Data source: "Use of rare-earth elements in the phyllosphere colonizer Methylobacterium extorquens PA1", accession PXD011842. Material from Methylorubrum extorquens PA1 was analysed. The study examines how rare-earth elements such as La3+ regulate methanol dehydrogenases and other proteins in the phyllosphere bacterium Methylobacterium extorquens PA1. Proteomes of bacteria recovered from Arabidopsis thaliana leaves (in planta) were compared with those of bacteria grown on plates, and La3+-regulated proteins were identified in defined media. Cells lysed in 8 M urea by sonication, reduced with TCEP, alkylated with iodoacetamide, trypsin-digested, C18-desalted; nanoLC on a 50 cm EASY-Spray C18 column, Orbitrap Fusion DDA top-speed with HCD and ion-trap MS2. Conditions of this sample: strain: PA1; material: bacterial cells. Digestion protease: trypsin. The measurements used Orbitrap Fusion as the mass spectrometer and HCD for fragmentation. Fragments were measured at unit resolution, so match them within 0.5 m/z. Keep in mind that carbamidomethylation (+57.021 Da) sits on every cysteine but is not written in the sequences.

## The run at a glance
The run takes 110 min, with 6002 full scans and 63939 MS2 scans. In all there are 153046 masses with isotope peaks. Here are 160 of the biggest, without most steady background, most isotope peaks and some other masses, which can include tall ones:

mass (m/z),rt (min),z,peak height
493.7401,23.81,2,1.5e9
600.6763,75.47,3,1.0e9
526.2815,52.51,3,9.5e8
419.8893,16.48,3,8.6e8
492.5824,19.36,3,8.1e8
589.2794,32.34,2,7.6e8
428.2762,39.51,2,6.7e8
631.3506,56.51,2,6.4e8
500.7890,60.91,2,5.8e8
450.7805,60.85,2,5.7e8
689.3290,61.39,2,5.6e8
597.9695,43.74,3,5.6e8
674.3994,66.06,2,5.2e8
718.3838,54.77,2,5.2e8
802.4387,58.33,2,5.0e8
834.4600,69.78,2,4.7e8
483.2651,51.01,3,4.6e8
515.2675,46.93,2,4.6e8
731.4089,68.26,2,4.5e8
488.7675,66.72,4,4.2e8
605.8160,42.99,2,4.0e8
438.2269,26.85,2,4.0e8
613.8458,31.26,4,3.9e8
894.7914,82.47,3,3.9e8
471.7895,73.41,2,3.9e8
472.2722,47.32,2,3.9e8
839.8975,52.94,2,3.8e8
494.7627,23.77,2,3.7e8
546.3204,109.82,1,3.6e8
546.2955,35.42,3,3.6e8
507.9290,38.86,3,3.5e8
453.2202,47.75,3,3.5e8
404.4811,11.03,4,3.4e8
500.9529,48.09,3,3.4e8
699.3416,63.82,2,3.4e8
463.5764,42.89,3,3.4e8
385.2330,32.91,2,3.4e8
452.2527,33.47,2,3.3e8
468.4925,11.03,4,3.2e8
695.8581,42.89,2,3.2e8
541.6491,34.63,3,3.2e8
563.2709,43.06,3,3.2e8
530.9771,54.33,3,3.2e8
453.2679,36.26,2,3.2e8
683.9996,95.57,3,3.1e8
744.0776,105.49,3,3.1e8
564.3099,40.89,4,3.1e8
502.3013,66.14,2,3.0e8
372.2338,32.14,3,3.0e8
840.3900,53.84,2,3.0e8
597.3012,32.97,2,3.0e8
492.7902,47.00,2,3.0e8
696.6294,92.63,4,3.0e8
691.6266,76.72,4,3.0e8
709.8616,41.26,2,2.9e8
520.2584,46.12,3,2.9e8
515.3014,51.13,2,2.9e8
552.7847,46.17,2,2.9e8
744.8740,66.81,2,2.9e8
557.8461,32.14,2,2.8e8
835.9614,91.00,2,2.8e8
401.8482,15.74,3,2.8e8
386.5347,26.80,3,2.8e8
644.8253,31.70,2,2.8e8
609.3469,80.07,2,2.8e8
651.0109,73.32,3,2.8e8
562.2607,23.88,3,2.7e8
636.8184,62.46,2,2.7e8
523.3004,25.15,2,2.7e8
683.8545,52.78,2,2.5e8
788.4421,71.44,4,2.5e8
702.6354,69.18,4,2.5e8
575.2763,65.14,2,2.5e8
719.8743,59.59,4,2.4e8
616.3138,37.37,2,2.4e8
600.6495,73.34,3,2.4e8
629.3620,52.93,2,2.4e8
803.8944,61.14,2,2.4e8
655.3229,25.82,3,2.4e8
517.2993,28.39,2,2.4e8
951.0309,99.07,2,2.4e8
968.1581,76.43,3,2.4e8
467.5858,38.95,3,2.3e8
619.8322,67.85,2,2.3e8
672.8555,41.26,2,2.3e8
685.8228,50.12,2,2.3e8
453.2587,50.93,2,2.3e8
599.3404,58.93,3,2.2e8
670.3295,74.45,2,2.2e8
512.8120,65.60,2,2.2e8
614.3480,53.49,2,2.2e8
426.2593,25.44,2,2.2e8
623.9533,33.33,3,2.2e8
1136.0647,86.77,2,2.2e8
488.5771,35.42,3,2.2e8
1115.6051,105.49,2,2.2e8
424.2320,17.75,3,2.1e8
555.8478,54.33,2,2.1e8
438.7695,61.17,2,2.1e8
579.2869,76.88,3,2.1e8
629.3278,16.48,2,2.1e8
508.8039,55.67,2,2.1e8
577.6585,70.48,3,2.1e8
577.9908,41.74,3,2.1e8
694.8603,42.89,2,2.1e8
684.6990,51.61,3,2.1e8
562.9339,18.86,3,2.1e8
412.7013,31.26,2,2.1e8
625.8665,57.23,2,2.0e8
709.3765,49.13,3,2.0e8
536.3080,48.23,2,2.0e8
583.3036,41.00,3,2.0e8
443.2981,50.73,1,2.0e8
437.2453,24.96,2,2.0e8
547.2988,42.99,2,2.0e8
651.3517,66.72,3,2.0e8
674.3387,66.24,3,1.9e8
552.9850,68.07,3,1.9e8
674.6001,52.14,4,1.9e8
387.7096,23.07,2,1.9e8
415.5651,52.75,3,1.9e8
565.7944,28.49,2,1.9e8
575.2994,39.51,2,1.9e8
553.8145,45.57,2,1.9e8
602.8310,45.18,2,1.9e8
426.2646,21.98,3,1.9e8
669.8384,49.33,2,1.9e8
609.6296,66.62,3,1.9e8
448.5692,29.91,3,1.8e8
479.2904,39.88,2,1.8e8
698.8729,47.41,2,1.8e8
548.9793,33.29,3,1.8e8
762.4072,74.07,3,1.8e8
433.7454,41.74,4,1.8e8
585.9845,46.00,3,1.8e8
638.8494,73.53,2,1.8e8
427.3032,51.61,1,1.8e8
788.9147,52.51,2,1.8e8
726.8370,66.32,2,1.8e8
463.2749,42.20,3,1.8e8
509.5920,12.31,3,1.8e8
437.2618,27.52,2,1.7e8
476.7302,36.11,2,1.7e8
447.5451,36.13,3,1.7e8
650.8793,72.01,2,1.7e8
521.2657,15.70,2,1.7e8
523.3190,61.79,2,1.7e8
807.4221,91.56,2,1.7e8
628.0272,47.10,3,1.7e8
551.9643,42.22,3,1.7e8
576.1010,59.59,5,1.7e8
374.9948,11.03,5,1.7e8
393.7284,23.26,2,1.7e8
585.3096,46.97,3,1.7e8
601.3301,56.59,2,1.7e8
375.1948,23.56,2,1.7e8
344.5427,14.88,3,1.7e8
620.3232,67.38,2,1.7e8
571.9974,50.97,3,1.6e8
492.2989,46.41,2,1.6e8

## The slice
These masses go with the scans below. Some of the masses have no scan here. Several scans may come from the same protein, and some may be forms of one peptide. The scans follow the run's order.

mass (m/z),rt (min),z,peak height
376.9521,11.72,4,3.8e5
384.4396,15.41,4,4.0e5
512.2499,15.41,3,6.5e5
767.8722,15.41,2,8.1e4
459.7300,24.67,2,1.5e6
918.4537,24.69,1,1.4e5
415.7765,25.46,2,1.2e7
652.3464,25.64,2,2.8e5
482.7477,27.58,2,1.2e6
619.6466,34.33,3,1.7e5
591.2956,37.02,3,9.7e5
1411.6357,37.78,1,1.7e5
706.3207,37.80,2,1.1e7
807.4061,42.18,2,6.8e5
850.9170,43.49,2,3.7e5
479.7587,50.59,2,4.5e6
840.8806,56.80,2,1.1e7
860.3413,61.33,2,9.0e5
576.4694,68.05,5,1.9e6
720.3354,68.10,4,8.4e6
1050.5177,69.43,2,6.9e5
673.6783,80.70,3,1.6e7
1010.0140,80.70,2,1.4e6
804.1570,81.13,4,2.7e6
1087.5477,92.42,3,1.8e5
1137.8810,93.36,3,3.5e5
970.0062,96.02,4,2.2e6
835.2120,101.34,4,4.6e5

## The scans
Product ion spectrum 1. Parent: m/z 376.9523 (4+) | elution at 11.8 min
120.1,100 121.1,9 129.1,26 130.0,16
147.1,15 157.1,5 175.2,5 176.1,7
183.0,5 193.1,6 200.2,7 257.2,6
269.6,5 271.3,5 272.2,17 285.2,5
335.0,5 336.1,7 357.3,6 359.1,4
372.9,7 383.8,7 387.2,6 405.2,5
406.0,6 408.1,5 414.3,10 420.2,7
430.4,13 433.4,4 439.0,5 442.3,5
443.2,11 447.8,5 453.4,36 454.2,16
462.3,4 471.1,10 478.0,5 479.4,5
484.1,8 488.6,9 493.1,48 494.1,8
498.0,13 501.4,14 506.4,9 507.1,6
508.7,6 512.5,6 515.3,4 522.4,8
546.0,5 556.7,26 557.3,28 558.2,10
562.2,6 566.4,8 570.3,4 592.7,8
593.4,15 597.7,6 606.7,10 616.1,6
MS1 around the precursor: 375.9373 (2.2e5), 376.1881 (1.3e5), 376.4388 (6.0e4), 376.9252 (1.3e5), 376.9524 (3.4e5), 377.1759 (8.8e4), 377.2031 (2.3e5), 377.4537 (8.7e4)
Call: none found

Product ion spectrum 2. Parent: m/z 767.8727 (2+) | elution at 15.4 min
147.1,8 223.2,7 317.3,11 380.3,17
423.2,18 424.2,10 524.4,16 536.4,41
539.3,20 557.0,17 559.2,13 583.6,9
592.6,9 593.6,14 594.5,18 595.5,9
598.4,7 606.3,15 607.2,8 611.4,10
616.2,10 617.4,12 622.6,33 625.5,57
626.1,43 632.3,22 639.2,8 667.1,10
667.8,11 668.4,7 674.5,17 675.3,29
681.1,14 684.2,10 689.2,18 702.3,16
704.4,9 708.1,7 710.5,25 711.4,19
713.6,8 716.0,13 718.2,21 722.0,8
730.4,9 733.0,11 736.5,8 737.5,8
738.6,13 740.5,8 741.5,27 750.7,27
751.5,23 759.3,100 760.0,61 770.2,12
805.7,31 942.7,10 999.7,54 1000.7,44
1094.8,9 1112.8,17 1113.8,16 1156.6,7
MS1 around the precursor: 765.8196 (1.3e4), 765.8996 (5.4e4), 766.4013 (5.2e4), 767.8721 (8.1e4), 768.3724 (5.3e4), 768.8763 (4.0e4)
Call: N[Deamidated]AVHIGHSTGGGEAAR, 0.95
Explained peaks: y3 = 317.3, b4 = 423.2, b5 = 536.4, y12(2+) = 557.0, b6 = 593.6, y7 = 617.4, y13(2+) = 625.5, y15(2+) = 710.5, b7-NH3 = 713.6, y8 = 718.2, b7 = 730.4, precursor-H2O(2+) = 759.3, y9 = 805.7, y10 = 942.7, y11 = 999.7, y11 isotope = 1000.7, y12 = 1112.8

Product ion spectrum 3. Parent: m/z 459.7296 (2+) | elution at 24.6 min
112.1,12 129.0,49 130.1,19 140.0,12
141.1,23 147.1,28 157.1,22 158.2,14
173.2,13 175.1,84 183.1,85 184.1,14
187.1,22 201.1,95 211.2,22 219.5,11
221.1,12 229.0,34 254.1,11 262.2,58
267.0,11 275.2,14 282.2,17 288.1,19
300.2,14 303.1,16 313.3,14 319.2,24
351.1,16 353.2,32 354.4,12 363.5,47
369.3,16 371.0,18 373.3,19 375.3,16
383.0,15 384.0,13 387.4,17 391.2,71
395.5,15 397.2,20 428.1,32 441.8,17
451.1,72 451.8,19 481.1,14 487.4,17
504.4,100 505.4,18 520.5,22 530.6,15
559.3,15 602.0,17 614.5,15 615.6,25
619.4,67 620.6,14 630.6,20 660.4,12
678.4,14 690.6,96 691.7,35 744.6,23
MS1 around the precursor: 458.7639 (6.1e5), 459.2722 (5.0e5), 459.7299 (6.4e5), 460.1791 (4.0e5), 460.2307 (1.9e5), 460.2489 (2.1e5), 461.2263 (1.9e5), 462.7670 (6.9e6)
Call: EVADLESR, 0.99
Explained peaks: y1-H2O = 157.1, y1 = 175.1, a2 = 201.1, b2-H2O = 211.2, b2 = 229.0, y2 = 262.2, b3-H2O = 282.2, b3 = 300.2, y3-H2O = 373.3, y3 = 391.2, y7(2+) = 395.5, b4-H2O = 397.2, precursor-H2O(2+) = 451.1, y4 = 504.4, y4 isotope = 505.4, y5 = 619.4, y5 isotope = 620.6, y6 = 690.6, y6 isotope = 691.7

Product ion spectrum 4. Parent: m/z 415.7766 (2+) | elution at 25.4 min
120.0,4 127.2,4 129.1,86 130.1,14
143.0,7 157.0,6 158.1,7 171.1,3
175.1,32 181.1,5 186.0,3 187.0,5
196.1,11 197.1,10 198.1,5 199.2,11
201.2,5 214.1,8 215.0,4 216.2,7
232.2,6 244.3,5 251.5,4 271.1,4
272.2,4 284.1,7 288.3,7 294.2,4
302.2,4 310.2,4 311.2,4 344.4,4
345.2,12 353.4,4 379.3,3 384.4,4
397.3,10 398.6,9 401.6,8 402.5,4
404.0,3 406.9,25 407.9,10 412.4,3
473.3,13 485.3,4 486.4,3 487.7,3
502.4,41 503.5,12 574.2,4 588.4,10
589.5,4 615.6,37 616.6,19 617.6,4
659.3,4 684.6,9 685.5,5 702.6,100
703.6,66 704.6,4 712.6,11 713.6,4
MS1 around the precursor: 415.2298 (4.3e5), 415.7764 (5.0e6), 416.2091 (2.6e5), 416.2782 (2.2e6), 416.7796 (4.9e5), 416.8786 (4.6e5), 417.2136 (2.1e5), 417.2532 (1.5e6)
Call: KSITLLR, 0.99
Explained peaks: y1 = 175.1, b2-NH3 = 199.2, b2 = 216.2, y2 = 288.3, y3-NH3 = 384.4, y3 = 401.6, precursor-H2O(2+) = 406.9, b4-H2O = 412.4, y4 = 502.4, y4 isotope = 503.5, y5 = 615.6, y5 isotope = 616.6, y6-H2O = 684.6, y6 = 702.6

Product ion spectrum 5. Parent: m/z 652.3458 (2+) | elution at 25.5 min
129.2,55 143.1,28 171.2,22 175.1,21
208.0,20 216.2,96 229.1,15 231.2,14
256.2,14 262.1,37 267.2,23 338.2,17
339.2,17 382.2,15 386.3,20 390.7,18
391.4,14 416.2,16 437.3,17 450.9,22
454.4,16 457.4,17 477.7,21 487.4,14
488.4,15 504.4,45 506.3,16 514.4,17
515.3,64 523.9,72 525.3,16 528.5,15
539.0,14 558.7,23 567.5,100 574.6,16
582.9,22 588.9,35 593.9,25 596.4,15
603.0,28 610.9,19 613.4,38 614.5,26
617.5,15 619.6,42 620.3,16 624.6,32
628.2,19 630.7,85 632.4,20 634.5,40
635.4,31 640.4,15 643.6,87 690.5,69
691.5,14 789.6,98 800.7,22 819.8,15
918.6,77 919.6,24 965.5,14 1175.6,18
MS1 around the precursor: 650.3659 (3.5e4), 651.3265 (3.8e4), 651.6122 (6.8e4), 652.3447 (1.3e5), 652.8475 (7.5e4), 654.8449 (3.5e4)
Against scan 3, the neutral mass is about 385.23 Da heavier. Recurring here: that scan's y1, y2, y3, y4, y5 and y6.
Call: VASKEVADLESR, 0.99
Explained peaks: a2 = 143.1, b2 = 171.2, y1 = 175.1, y2 = 262.1, b4 = 386.3, y3 = 391.4, a5 or y4-NH3 = 487.4, y4 = 504.4, b5 = 515.3, y9(2+) = 523.9, y10(2+) = 567.5, b6-H2O = 596.4, y11(2+) = 603.0, y5 = 619.6, precursor-H2O(2+) = 643.6, y6 = 690.5, y6 isotope = 691.5, y7 = 789.6, b8 = 800.7, y8 = 918.6, y8 isotope = 919.6

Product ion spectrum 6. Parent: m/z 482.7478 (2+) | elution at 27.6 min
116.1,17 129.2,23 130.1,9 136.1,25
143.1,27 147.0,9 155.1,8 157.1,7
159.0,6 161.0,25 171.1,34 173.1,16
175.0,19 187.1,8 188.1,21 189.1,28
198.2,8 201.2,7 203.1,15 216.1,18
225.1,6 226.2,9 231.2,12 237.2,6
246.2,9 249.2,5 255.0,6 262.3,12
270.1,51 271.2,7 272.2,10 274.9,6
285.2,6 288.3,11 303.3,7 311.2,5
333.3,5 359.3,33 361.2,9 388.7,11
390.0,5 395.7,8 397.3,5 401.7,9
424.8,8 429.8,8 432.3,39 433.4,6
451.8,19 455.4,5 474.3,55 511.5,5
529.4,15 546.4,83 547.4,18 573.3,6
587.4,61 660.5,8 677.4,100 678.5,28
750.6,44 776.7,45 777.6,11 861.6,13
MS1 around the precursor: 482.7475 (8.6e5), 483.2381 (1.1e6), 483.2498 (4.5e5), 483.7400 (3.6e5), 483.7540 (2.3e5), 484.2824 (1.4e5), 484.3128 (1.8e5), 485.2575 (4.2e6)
Call: STVMNGISR, 0.95
Explained peaks: y1-H2O = 157.1, b2-H2O = 171.1, y1 = 175.0, b2 = 189.1, y2 = 262.3, b3 = 288.3, y4 = 432.3, y4 isotope = 433.4, y5 = 546.4, y5 isotope = 547.4, b6-NH3 = 573.3, y6-NH3 = 660.5, y6 = 677.4, y6 isotope = 678.5, y7 = 776.7, y7 isotope = 777.6

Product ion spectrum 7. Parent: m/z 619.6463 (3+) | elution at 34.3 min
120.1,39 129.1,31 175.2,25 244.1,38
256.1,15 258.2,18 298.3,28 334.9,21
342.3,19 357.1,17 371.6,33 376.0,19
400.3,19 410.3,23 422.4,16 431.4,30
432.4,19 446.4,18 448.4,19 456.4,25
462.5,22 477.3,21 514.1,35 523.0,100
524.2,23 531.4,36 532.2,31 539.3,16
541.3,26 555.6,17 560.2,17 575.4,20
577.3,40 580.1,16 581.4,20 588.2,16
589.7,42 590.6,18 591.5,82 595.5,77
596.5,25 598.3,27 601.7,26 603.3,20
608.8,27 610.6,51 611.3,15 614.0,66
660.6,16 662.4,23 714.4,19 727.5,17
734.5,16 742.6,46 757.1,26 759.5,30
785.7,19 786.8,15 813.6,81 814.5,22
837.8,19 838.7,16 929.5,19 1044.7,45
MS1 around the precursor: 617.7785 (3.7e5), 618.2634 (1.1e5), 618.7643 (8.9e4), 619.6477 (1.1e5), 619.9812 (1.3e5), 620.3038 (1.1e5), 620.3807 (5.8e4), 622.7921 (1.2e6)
Call: RAAAPGAFAPTSGAEETPR, 0.90
Explained peaks: imm. F = 120.1, a1 = 129.1, y1 = 175.2, b7(2+) = 298.3, y10(2+) = 523.0, b7 = 595.5, b7 isotope = 596.5, b8 = 742.6, y7 = 759.5, b9 = 813.6, b9 isotope = 814.5, y10 = 1044.7

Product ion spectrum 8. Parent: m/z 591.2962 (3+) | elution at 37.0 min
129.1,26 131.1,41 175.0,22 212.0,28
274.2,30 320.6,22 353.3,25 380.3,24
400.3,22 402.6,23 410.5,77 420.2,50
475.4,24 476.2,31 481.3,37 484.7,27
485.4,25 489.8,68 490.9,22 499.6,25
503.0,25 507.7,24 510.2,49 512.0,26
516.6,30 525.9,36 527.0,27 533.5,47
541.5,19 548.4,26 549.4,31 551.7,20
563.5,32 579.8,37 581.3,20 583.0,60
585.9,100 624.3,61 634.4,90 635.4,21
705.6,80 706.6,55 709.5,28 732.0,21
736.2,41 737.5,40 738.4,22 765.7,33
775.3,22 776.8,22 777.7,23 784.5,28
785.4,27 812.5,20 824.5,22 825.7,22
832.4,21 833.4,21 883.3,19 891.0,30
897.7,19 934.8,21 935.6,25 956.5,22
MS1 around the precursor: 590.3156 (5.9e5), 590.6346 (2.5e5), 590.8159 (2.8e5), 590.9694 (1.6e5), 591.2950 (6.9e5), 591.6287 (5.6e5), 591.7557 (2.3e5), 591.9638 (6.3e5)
Call: no reliable match

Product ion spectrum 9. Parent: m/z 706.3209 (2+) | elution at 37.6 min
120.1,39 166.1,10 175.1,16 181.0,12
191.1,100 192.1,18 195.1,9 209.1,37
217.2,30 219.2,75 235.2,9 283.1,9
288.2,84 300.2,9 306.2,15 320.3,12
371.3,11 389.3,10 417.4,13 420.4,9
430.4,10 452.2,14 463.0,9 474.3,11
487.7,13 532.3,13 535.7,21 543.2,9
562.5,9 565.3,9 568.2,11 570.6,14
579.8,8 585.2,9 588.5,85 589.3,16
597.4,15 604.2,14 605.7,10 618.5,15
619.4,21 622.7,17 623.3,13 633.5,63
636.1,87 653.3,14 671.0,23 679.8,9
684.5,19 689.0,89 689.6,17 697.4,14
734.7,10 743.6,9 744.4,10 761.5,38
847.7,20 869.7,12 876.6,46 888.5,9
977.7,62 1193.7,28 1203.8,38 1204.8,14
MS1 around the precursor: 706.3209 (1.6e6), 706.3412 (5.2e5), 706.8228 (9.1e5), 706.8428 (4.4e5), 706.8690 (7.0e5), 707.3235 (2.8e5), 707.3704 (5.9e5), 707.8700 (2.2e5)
Call: AFSETDQTEDLR, 0.99
Explained peaks: imm. F = 120.1, y1 = 175.1, a2 = 191.1, b2 = 219.2, y2 or b3-H2O = 288.2, b3 = 306.2, b4-H2O = 417.4, y4 = 532.3, y10(2+) = 597.4, y5 = 633.5, y11(2+) = 671.0, precursor-H2O(2+) = 697.4, y6-NH3 = 744.4, y6 = 761.5, y7 = 876.6, y8 = 977.7, y10 = 1193.7

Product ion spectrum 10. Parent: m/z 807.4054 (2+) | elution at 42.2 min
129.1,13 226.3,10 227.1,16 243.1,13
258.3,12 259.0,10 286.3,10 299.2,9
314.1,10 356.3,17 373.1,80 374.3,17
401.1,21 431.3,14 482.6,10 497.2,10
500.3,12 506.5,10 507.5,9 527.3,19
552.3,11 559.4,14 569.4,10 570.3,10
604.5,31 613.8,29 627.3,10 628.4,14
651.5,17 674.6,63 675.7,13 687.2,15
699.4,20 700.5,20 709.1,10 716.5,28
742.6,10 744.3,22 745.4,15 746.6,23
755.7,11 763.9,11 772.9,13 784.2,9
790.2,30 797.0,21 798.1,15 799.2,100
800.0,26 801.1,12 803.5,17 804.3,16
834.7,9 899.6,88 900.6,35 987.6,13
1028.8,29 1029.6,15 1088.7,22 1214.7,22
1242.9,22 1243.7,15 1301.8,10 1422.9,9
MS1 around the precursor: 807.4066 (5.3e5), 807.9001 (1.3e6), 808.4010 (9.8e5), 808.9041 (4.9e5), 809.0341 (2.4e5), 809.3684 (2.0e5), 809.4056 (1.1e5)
Call: ELFHTLQGEGAQAGR, 0.40
Explained peaks: b2 = 243.1, y8(2+) = 373.1, y4 = 431.3, b4 = 527.3, y6 = 559.4, b5 = 628.4, precursor-NH3(2+) = 799.2

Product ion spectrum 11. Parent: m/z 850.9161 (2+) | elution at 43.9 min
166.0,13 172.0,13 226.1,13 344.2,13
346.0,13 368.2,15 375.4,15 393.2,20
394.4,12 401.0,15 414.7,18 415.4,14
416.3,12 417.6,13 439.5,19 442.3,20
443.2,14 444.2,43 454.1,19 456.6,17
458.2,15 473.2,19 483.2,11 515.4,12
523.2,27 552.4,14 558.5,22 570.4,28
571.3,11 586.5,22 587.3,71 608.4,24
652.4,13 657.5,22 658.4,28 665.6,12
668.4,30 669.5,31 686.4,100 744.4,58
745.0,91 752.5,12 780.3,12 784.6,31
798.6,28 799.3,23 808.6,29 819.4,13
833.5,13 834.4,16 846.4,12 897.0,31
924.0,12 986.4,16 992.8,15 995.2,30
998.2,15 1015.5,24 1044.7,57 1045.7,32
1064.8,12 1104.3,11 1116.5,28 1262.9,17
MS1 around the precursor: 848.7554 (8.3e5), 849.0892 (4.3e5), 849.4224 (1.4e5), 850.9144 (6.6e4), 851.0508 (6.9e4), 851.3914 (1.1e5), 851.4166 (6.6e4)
Relative to scan 7, the neutral mass is about 156.10 Da lighter. The peaks in common include that scan's y10. Shifted by that mass: scan 7's b7 to 439.5 (b6 here), b8 to 586.5 (b7 here), b9 to 657.5 (b8 here).
Call: AAAPGAFAPTSGAEETPR, 0.90
Explained peaks: b5 = 368.2, b6 = 439.5, a7 or y11(2+) = 558.5, b7 = 586.5, b8 = 657.5, y15(2+) = 744.4, y16(2+) = 780.3, y8 = 846.4, y10 = 1044.7, y10 isotope = 1045.7, y12 = 1262.9

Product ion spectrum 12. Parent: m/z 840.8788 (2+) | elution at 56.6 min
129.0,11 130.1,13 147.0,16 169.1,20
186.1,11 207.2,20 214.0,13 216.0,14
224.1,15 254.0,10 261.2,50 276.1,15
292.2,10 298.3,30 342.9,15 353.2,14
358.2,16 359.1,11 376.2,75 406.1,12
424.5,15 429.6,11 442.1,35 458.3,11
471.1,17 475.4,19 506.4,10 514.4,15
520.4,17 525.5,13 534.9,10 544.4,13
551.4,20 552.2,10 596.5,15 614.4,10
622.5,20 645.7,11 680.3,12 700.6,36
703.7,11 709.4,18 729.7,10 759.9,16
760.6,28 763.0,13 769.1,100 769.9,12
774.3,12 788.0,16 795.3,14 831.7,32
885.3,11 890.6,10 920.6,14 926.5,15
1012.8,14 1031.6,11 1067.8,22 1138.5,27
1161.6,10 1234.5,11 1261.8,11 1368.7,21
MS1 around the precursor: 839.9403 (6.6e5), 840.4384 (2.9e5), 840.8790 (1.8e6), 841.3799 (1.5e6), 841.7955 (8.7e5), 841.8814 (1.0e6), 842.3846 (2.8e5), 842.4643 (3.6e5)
Call: unknown

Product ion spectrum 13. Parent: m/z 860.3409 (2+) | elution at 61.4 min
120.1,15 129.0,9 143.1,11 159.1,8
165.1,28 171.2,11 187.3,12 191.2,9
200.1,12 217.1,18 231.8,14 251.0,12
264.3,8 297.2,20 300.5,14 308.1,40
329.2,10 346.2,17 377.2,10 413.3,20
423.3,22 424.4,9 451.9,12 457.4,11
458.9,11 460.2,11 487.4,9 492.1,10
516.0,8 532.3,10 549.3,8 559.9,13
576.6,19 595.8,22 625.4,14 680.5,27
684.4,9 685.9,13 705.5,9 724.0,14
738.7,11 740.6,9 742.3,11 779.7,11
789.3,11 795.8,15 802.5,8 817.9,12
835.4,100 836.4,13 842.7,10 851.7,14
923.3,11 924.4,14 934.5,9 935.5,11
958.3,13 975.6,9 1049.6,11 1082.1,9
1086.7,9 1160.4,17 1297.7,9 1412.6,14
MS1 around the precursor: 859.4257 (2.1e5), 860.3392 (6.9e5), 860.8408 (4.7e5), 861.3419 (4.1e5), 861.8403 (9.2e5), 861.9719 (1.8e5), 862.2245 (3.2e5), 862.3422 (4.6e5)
Call: FCDTDFVGMDGEGGGR, 0.90
Explained peaks: b2 = 308.1, y4-NH3 = 329.2, y4 = 346.2, b3 = 423.3, b3 isotope = 424.4, y6 = 532.3, y9 = 835.4, y9 isotope = 836.4, b8-H2O = 924.4, y10 = 934.5, y13 = 1297.7, y14 = 1412.6

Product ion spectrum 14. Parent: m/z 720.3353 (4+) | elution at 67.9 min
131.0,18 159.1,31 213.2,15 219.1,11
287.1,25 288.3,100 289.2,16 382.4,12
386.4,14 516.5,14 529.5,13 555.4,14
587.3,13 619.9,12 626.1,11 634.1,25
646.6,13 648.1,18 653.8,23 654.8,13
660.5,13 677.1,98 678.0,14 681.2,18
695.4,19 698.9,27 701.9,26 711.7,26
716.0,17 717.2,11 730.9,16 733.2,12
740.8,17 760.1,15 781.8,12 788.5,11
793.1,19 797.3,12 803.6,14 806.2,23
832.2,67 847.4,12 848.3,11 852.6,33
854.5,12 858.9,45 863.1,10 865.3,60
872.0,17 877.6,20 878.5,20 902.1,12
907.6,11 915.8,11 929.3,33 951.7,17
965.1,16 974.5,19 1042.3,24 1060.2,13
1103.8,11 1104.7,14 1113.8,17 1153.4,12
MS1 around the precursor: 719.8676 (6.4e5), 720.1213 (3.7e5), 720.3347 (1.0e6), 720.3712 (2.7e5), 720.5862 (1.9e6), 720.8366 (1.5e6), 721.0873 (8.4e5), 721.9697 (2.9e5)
Call: SAQVSEGHDMDHYAADAAAVAQHLDLR, 0.99
Explained peaks: b2 = 159.1, b3 = 287.1, y2 = 288.3, b4 = 386.4, y4 = 516.5, b18(3+) = 619.9, b12(2+) = 648.1, y19(3+) = 695.4, y14(2+) = 711.7, precursor-H2O(4+) = 716.0, y21(3+) = 760.1, y15(2+) = 793.1, y23(3+) = 832.2, y7 = 852.6, b18(2+) = 929.3, y8 = 951.7, y19(2+) or b10 = 1042.3, b22-H2O(2+) = 1104.7, b22(2+) = 1113.8

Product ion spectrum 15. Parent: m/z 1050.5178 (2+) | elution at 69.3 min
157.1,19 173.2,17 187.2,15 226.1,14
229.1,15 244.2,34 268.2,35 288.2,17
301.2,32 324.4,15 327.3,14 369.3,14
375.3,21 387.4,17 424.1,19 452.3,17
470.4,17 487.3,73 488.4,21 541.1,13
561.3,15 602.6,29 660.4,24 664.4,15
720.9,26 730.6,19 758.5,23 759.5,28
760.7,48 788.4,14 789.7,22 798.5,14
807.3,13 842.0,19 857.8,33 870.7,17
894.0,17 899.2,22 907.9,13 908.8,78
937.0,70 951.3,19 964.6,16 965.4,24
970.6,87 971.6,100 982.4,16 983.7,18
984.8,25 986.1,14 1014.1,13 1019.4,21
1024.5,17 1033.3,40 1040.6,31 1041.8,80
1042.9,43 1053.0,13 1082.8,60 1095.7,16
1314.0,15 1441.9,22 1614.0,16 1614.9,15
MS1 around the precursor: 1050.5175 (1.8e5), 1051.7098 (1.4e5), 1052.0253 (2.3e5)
Call: ATITTGDGTEIFYKDWGPK, 0.99
Explained peaks: b2 = 173.2, y2-H2O = 226.1, y2 = 244.2, b3-H2O = 268.2, y3 = 301.2, b4-H2O = 369.3, b5-H2O or y4-NH3 = 470.4, y4 = 487.3, b5 = 488.4, b7 = 660.4, y12(2+) = 720.9, y15(2+) = 857.8, y16(2+) = 907.9, y17(2+) = 964.6, y8 = 1040.6, precursor-H2O(2+) = 1041.8

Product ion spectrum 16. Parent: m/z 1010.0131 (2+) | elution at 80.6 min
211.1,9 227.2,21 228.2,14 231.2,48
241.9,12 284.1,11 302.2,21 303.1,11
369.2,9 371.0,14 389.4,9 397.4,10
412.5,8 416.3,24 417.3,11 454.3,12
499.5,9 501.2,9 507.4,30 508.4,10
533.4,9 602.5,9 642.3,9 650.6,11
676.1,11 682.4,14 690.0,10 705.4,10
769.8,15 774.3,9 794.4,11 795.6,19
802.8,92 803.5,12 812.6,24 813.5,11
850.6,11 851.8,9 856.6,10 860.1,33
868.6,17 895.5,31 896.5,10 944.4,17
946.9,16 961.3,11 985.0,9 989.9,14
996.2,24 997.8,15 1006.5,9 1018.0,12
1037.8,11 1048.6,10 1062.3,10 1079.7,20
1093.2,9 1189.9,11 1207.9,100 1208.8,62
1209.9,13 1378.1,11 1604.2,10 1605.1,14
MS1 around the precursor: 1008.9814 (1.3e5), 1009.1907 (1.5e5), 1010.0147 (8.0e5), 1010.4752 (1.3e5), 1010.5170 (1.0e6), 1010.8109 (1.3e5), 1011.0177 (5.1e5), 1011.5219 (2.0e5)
Call: TEANPEGLPIEVFDGFRK, 0.99
Explained peaks: b2 = 231.2, b3 = 302.2, b4 = 416.3, y4 = 507.4, y4 isotope = 508.4, b6 = 642.3, b7-NH3 = 682.4, b8-H2O = 794.4, b8-NH3 = 795.6, y14(2+) = 802.8, b8 = 812.6, b8 isotope = 813.5, y7-H2O or y15-H2O(2+) = 850.6, y7 = 868.6, y16(2+) = 895.5, y8 = 997.8, y10-H2O = 1189.9, y10 = 1207.9, y10 isotope = 1208.8, y12 = 1378.1, y14 = 1604.2

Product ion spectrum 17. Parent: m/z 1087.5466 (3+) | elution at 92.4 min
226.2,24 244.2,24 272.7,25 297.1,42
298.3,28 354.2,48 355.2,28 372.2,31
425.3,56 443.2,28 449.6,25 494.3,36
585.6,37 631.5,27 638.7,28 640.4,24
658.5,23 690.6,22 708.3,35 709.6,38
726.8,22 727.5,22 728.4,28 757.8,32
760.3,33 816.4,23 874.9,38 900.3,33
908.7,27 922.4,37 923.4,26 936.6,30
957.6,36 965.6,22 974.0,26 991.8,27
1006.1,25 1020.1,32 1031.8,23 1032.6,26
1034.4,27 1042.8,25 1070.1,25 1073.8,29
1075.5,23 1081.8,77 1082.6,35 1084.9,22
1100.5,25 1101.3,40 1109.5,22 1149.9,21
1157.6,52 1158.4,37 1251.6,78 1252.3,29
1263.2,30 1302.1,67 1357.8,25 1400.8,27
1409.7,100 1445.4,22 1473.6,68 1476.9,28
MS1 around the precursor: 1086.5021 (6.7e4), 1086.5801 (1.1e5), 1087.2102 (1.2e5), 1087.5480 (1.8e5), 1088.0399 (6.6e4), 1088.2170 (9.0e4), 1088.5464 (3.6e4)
Call: AATAGASQTGMLTGLDALLTLQGQ[Deamidated]DGADAQKER, 0.20; alternatively AATAGASQTGMLTGLDALLTLQ[Deamidated]GQDGADAQKER, 0.20; alternatively AATAGASQTGMLTGLDALLTLQGQDGADAQ[Deamidated]KER, 0.10; alternatively AATAGASQTGMLTGLDALLTLQGQDGADAQKER as its M+1 isotope, 0.10
Explained peaks (first sequence): b3-H2O = 226.2, b3 = 244.2, b4-H2O = 297.1, b5-H2O = 354.2, b5 = 372.2, b6-H2O = 425.3, b6 = 443.2, y5 = 631.5, b8-H2O = 640.4, b8 = 658.5, y6-H2O = 728.4, b10 = 816.4, y18(2+) = 965.6, precursor-H2O(3+) = 1081.8, y10-H2O = 1100.5, y21(2+) = 1101.3, y22(2+) = 1157.6, y24(2+) = 1251.6, y25(2+) = 1302.1, y27-H2O(2+) = 1400.8, y27(2+) = 1409.7, y28(2+) = 1445.4, y29(2+) = 1473.6

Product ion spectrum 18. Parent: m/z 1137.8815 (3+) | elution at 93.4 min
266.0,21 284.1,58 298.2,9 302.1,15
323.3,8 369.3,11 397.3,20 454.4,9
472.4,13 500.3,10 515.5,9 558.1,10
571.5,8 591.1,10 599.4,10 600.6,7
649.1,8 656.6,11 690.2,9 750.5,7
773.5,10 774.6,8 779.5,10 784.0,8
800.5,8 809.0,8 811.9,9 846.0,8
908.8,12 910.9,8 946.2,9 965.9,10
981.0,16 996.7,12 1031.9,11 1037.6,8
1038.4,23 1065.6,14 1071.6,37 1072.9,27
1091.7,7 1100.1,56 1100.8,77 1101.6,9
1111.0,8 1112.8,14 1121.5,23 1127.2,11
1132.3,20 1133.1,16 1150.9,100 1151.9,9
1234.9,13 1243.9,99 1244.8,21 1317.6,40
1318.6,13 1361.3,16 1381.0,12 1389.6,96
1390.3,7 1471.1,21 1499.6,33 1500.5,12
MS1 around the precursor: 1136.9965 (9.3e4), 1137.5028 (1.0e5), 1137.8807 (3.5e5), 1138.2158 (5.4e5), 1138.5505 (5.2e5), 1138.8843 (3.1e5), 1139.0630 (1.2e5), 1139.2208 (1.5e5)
Call: VTTLGYGSFWTGPDLAEAGEWGSDREAAQLAR, 0.90
Explained peaks: b3 = 302.1, b4-H2O = 397.3, b5-H2O = 454.4, b5 = 472.4, y9(2+) = 515.5, y14(2+) = 773.5, b8 = 779.5, y15(2+) = 809.0, y18(2+) = 965.9, y27(3+) = 981.0, y29(3+) = 1037.6, y20(2+) = 1071.6, y21(2+) = 1100.1, b21-H2O(2+) = 1111.0, b10 = 1112.8, precursor-H2O(3+) = 1132.3, y22(2+) = 1150.9, y23-H2O(2+) = 1234.9, y23(2+) = 1243.9, y26(2+) = 1389.6, y27(2+) = 1471.1, y28(2+) = 1499.6

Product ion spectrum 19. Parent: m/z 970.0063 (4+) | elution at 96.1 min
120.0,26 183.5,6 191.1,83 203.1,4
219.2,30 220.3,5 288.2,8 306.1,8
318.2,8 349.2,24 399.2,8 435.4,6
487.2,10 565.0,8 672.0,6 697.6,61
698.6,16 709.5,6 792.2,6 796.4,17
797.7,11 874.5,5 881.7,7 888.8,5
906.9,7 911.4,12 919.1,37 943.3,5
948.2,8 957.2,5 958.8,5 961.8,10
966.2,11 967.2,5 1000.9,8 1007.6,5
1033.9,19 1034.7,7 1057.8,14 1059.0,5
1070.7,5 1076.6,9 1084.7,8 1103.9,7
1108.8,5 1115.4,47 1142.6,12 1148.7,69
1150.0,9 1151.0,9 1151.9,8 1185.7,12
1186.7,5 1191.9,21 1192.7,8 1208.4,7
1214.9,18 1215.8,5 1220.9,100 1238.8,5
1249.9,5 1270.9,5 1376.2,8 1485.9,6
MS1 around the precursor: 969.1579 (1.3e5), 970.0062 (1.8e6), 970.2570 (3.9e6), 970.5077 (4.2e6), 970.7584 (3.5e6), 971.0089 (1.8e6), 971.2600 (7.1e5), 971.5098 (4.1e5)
Call: AFSETDQTEDLRAISVPTLVLHGEDDQIVPIVAAAR, 0.90
Explained peaks: imm. F = 120.0, a2 = 191.1, b2 = 219.2, b3-H2O = 288.2, b3 = 306.1, y7(2+) = 349.2, b4 = 435.4, y5 = 487.2, y7 or b12(2+) = 697.6, y8 = 796.4, y27(3+) = 957.2, y18(2+) = 958.8, y29(3+) = 1033.9, y20(2+) = 1057.8, y30(3+) = 1076.6, y32(3+) = 1148.7

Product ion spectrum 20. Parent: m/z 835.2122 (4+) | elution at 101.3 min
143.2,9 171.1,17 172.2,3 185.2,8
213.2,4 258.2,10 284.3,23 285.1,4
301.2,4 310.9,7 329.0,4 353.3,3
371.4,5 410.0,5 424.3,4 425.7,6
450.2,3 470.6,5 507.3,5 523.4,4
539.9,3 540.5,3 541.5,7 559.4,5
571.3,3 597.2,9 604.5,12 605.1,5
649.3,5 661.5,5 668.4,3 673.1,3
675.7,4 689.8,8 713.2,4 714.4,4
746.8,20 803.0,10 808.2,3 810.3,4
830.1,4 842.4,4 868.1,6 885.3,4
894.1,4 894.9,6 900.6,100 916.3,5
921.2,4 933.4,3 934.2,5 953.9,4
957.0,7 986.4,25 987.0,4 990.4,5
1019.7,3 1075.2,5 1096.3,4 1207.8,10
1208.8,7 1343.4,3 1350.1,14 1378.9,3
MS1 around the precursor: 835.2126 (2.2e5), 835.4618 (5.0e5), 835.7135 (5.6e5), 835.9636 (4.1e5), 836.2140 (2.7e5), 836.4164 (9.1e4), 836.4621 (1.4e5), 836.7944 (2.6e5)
Call: AVLVSAVPPLMLKTEANPEGLPIEVFDGFRK, 0.90
Explained peaks: a2 = 143.2, b2 = 171.1, b3 = 284.3, b5 = 470.6, y4 = 507.3, b6-H2O = 523.4, b6 = 541.5, y16(3+) = 597.2, y10(2+) or y5-H2O = 604.5, y12(2+) = 689.8, y24(3+) = 900.6, y10 = 1207.8, y10 isotope = 1208.8, y24(2+) or b26-H2O(2+) = 1350.1

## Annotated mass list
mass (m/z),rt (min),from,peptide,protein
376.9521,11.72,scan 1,unknown,-
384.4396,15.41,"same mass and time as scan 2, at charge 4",N[Deamidated]AVHIGHSTGGGEAAR,Non-heme haloperoxidase (A0A2N9AMF4)
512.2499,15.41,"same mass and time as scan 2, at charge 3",N[Deamidated]AVHIGHSTGGGEAAR,Non-heme haloperoxidase (A0A2N9AMF4)
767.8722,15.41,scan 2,N[Deamidated]AVHIGHSTGGGEAAR,Non-heme haloperoxidase (A0A2N9AMF4)
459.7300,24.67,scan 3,EVADLESR,Uncharacterized protein (A0A1S1P7Y0)
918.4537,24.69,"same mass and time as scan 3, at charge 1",EVADLESR,Uncharacterized protein (A0A1S1P7Y0)
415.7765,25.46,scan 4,KSITLLR,Non-heme haloperoxidase (A0A2N9AMF4)
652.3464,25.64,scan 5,VASKEVADLESR,Uncharacterized protein (A0A1S1P7Y0)
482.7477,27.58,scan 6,STVMNGISR,Uncharacterized protein (A0A1S1P7Y0)
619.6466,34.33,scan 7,RAAAPGAFAPTSGAEETPR,Flagellar assembly protein fliX (A0A1S1P038)
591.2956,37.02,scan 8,unknown,-
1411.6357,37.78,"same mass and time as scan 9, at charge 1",AFSETDQTEDLR,Non-heme haloperoxidase (A0A2N9AMF4)
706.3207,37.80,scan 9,AFSETDQTEDLR,Non-heme haloperoxidase (A0A2N9AMF4)
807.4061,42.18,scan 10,ELFHTLQGEGAQAGR (only a guess),"queE, if the peptide is right"
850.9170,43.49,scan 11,AAAPGAFAPTSGAEETPR,Flagellar assembly protein fliX (A0A1S1P038)
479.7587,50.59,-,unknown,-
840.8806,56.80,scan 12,unknown,-
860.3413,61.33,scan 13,FCDTDFVGMDGEGGGR,queE
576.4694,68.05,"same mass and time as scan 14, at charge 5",SAQVSEGHDMDHYAADAAAVAQHLDLR,Non-heme haloperoxidase (A0A2N9AMF4)
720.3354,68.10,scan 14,SAQVSEGHDMDHYAADAAAVAQHLDLR,Non-heme haloperoxidase (A0A2N9AMF4)
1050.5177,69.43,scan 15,ATITTGDGTEIFYKDWGPK,Non-heme haloperoxidase (A0A2N9AMF4)
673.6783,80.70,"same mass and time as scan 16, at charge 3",TEANPEGLPIEVFDGFRK,Non-heme haloperoxidase (A0A2N9AMF4)
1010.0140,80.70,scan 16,TEANPEGLPIEVFDGFRK,Non-heme haloperoxidase (A0A2N9AMF4)
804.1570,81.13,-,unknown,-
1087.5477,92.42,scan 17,AATAGASQTGMLTGLDALLTLQGQ[Deamidated]DGADAQKER (only a guess),"Flagellar assembly protein fliX (A0A1S1P038), if the peptide is right"
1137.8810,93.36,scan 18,VTTLGYGSFWTGPDLAEAGEWGSDREAAQLAR,Uncharacterized protein (A0A1S1P7Y0)
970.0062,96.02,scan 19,AFSETDQTEDLRAISVPTLVLHGEDDQIVPIVAAAR,Non-heme haloperoxidase (A0A2N9AMF4)
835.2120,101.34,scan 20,AVLVSAVPPLMLKTEANPEGLPIEVFDGFRK,Non-heme haloperoxidase (A0A2N9AMF4)

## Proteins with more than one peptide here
- Scans 2, 4, 9, 14, 15, 16, 19 and 20: 8 peptides of Non-heme haloperoxidase (TK0001_1926, A0A2N9AMF4, Methylorubrum extorquens). These scans cover residues 2-20, 63-105, 120-150 and 204-246 of its 278 residues.
- Scans 3, 5, 6 and 18: 4 peptides of Uncharacterized protein (BK022_10095, A0A1S1P7Y0, Methylorubrum extorquens). These scans cover residues 39-70, 118-126 and 159-170 of its 210 residues.
- Scans 7 and 11: 2 peptides of Flagellar assembly protein fliX (BK022_12860, A0A1S1P038, Methylorubrum extorquens). These scans cover residues 20-38 of its 146 residues. Scan 17 may belong here too.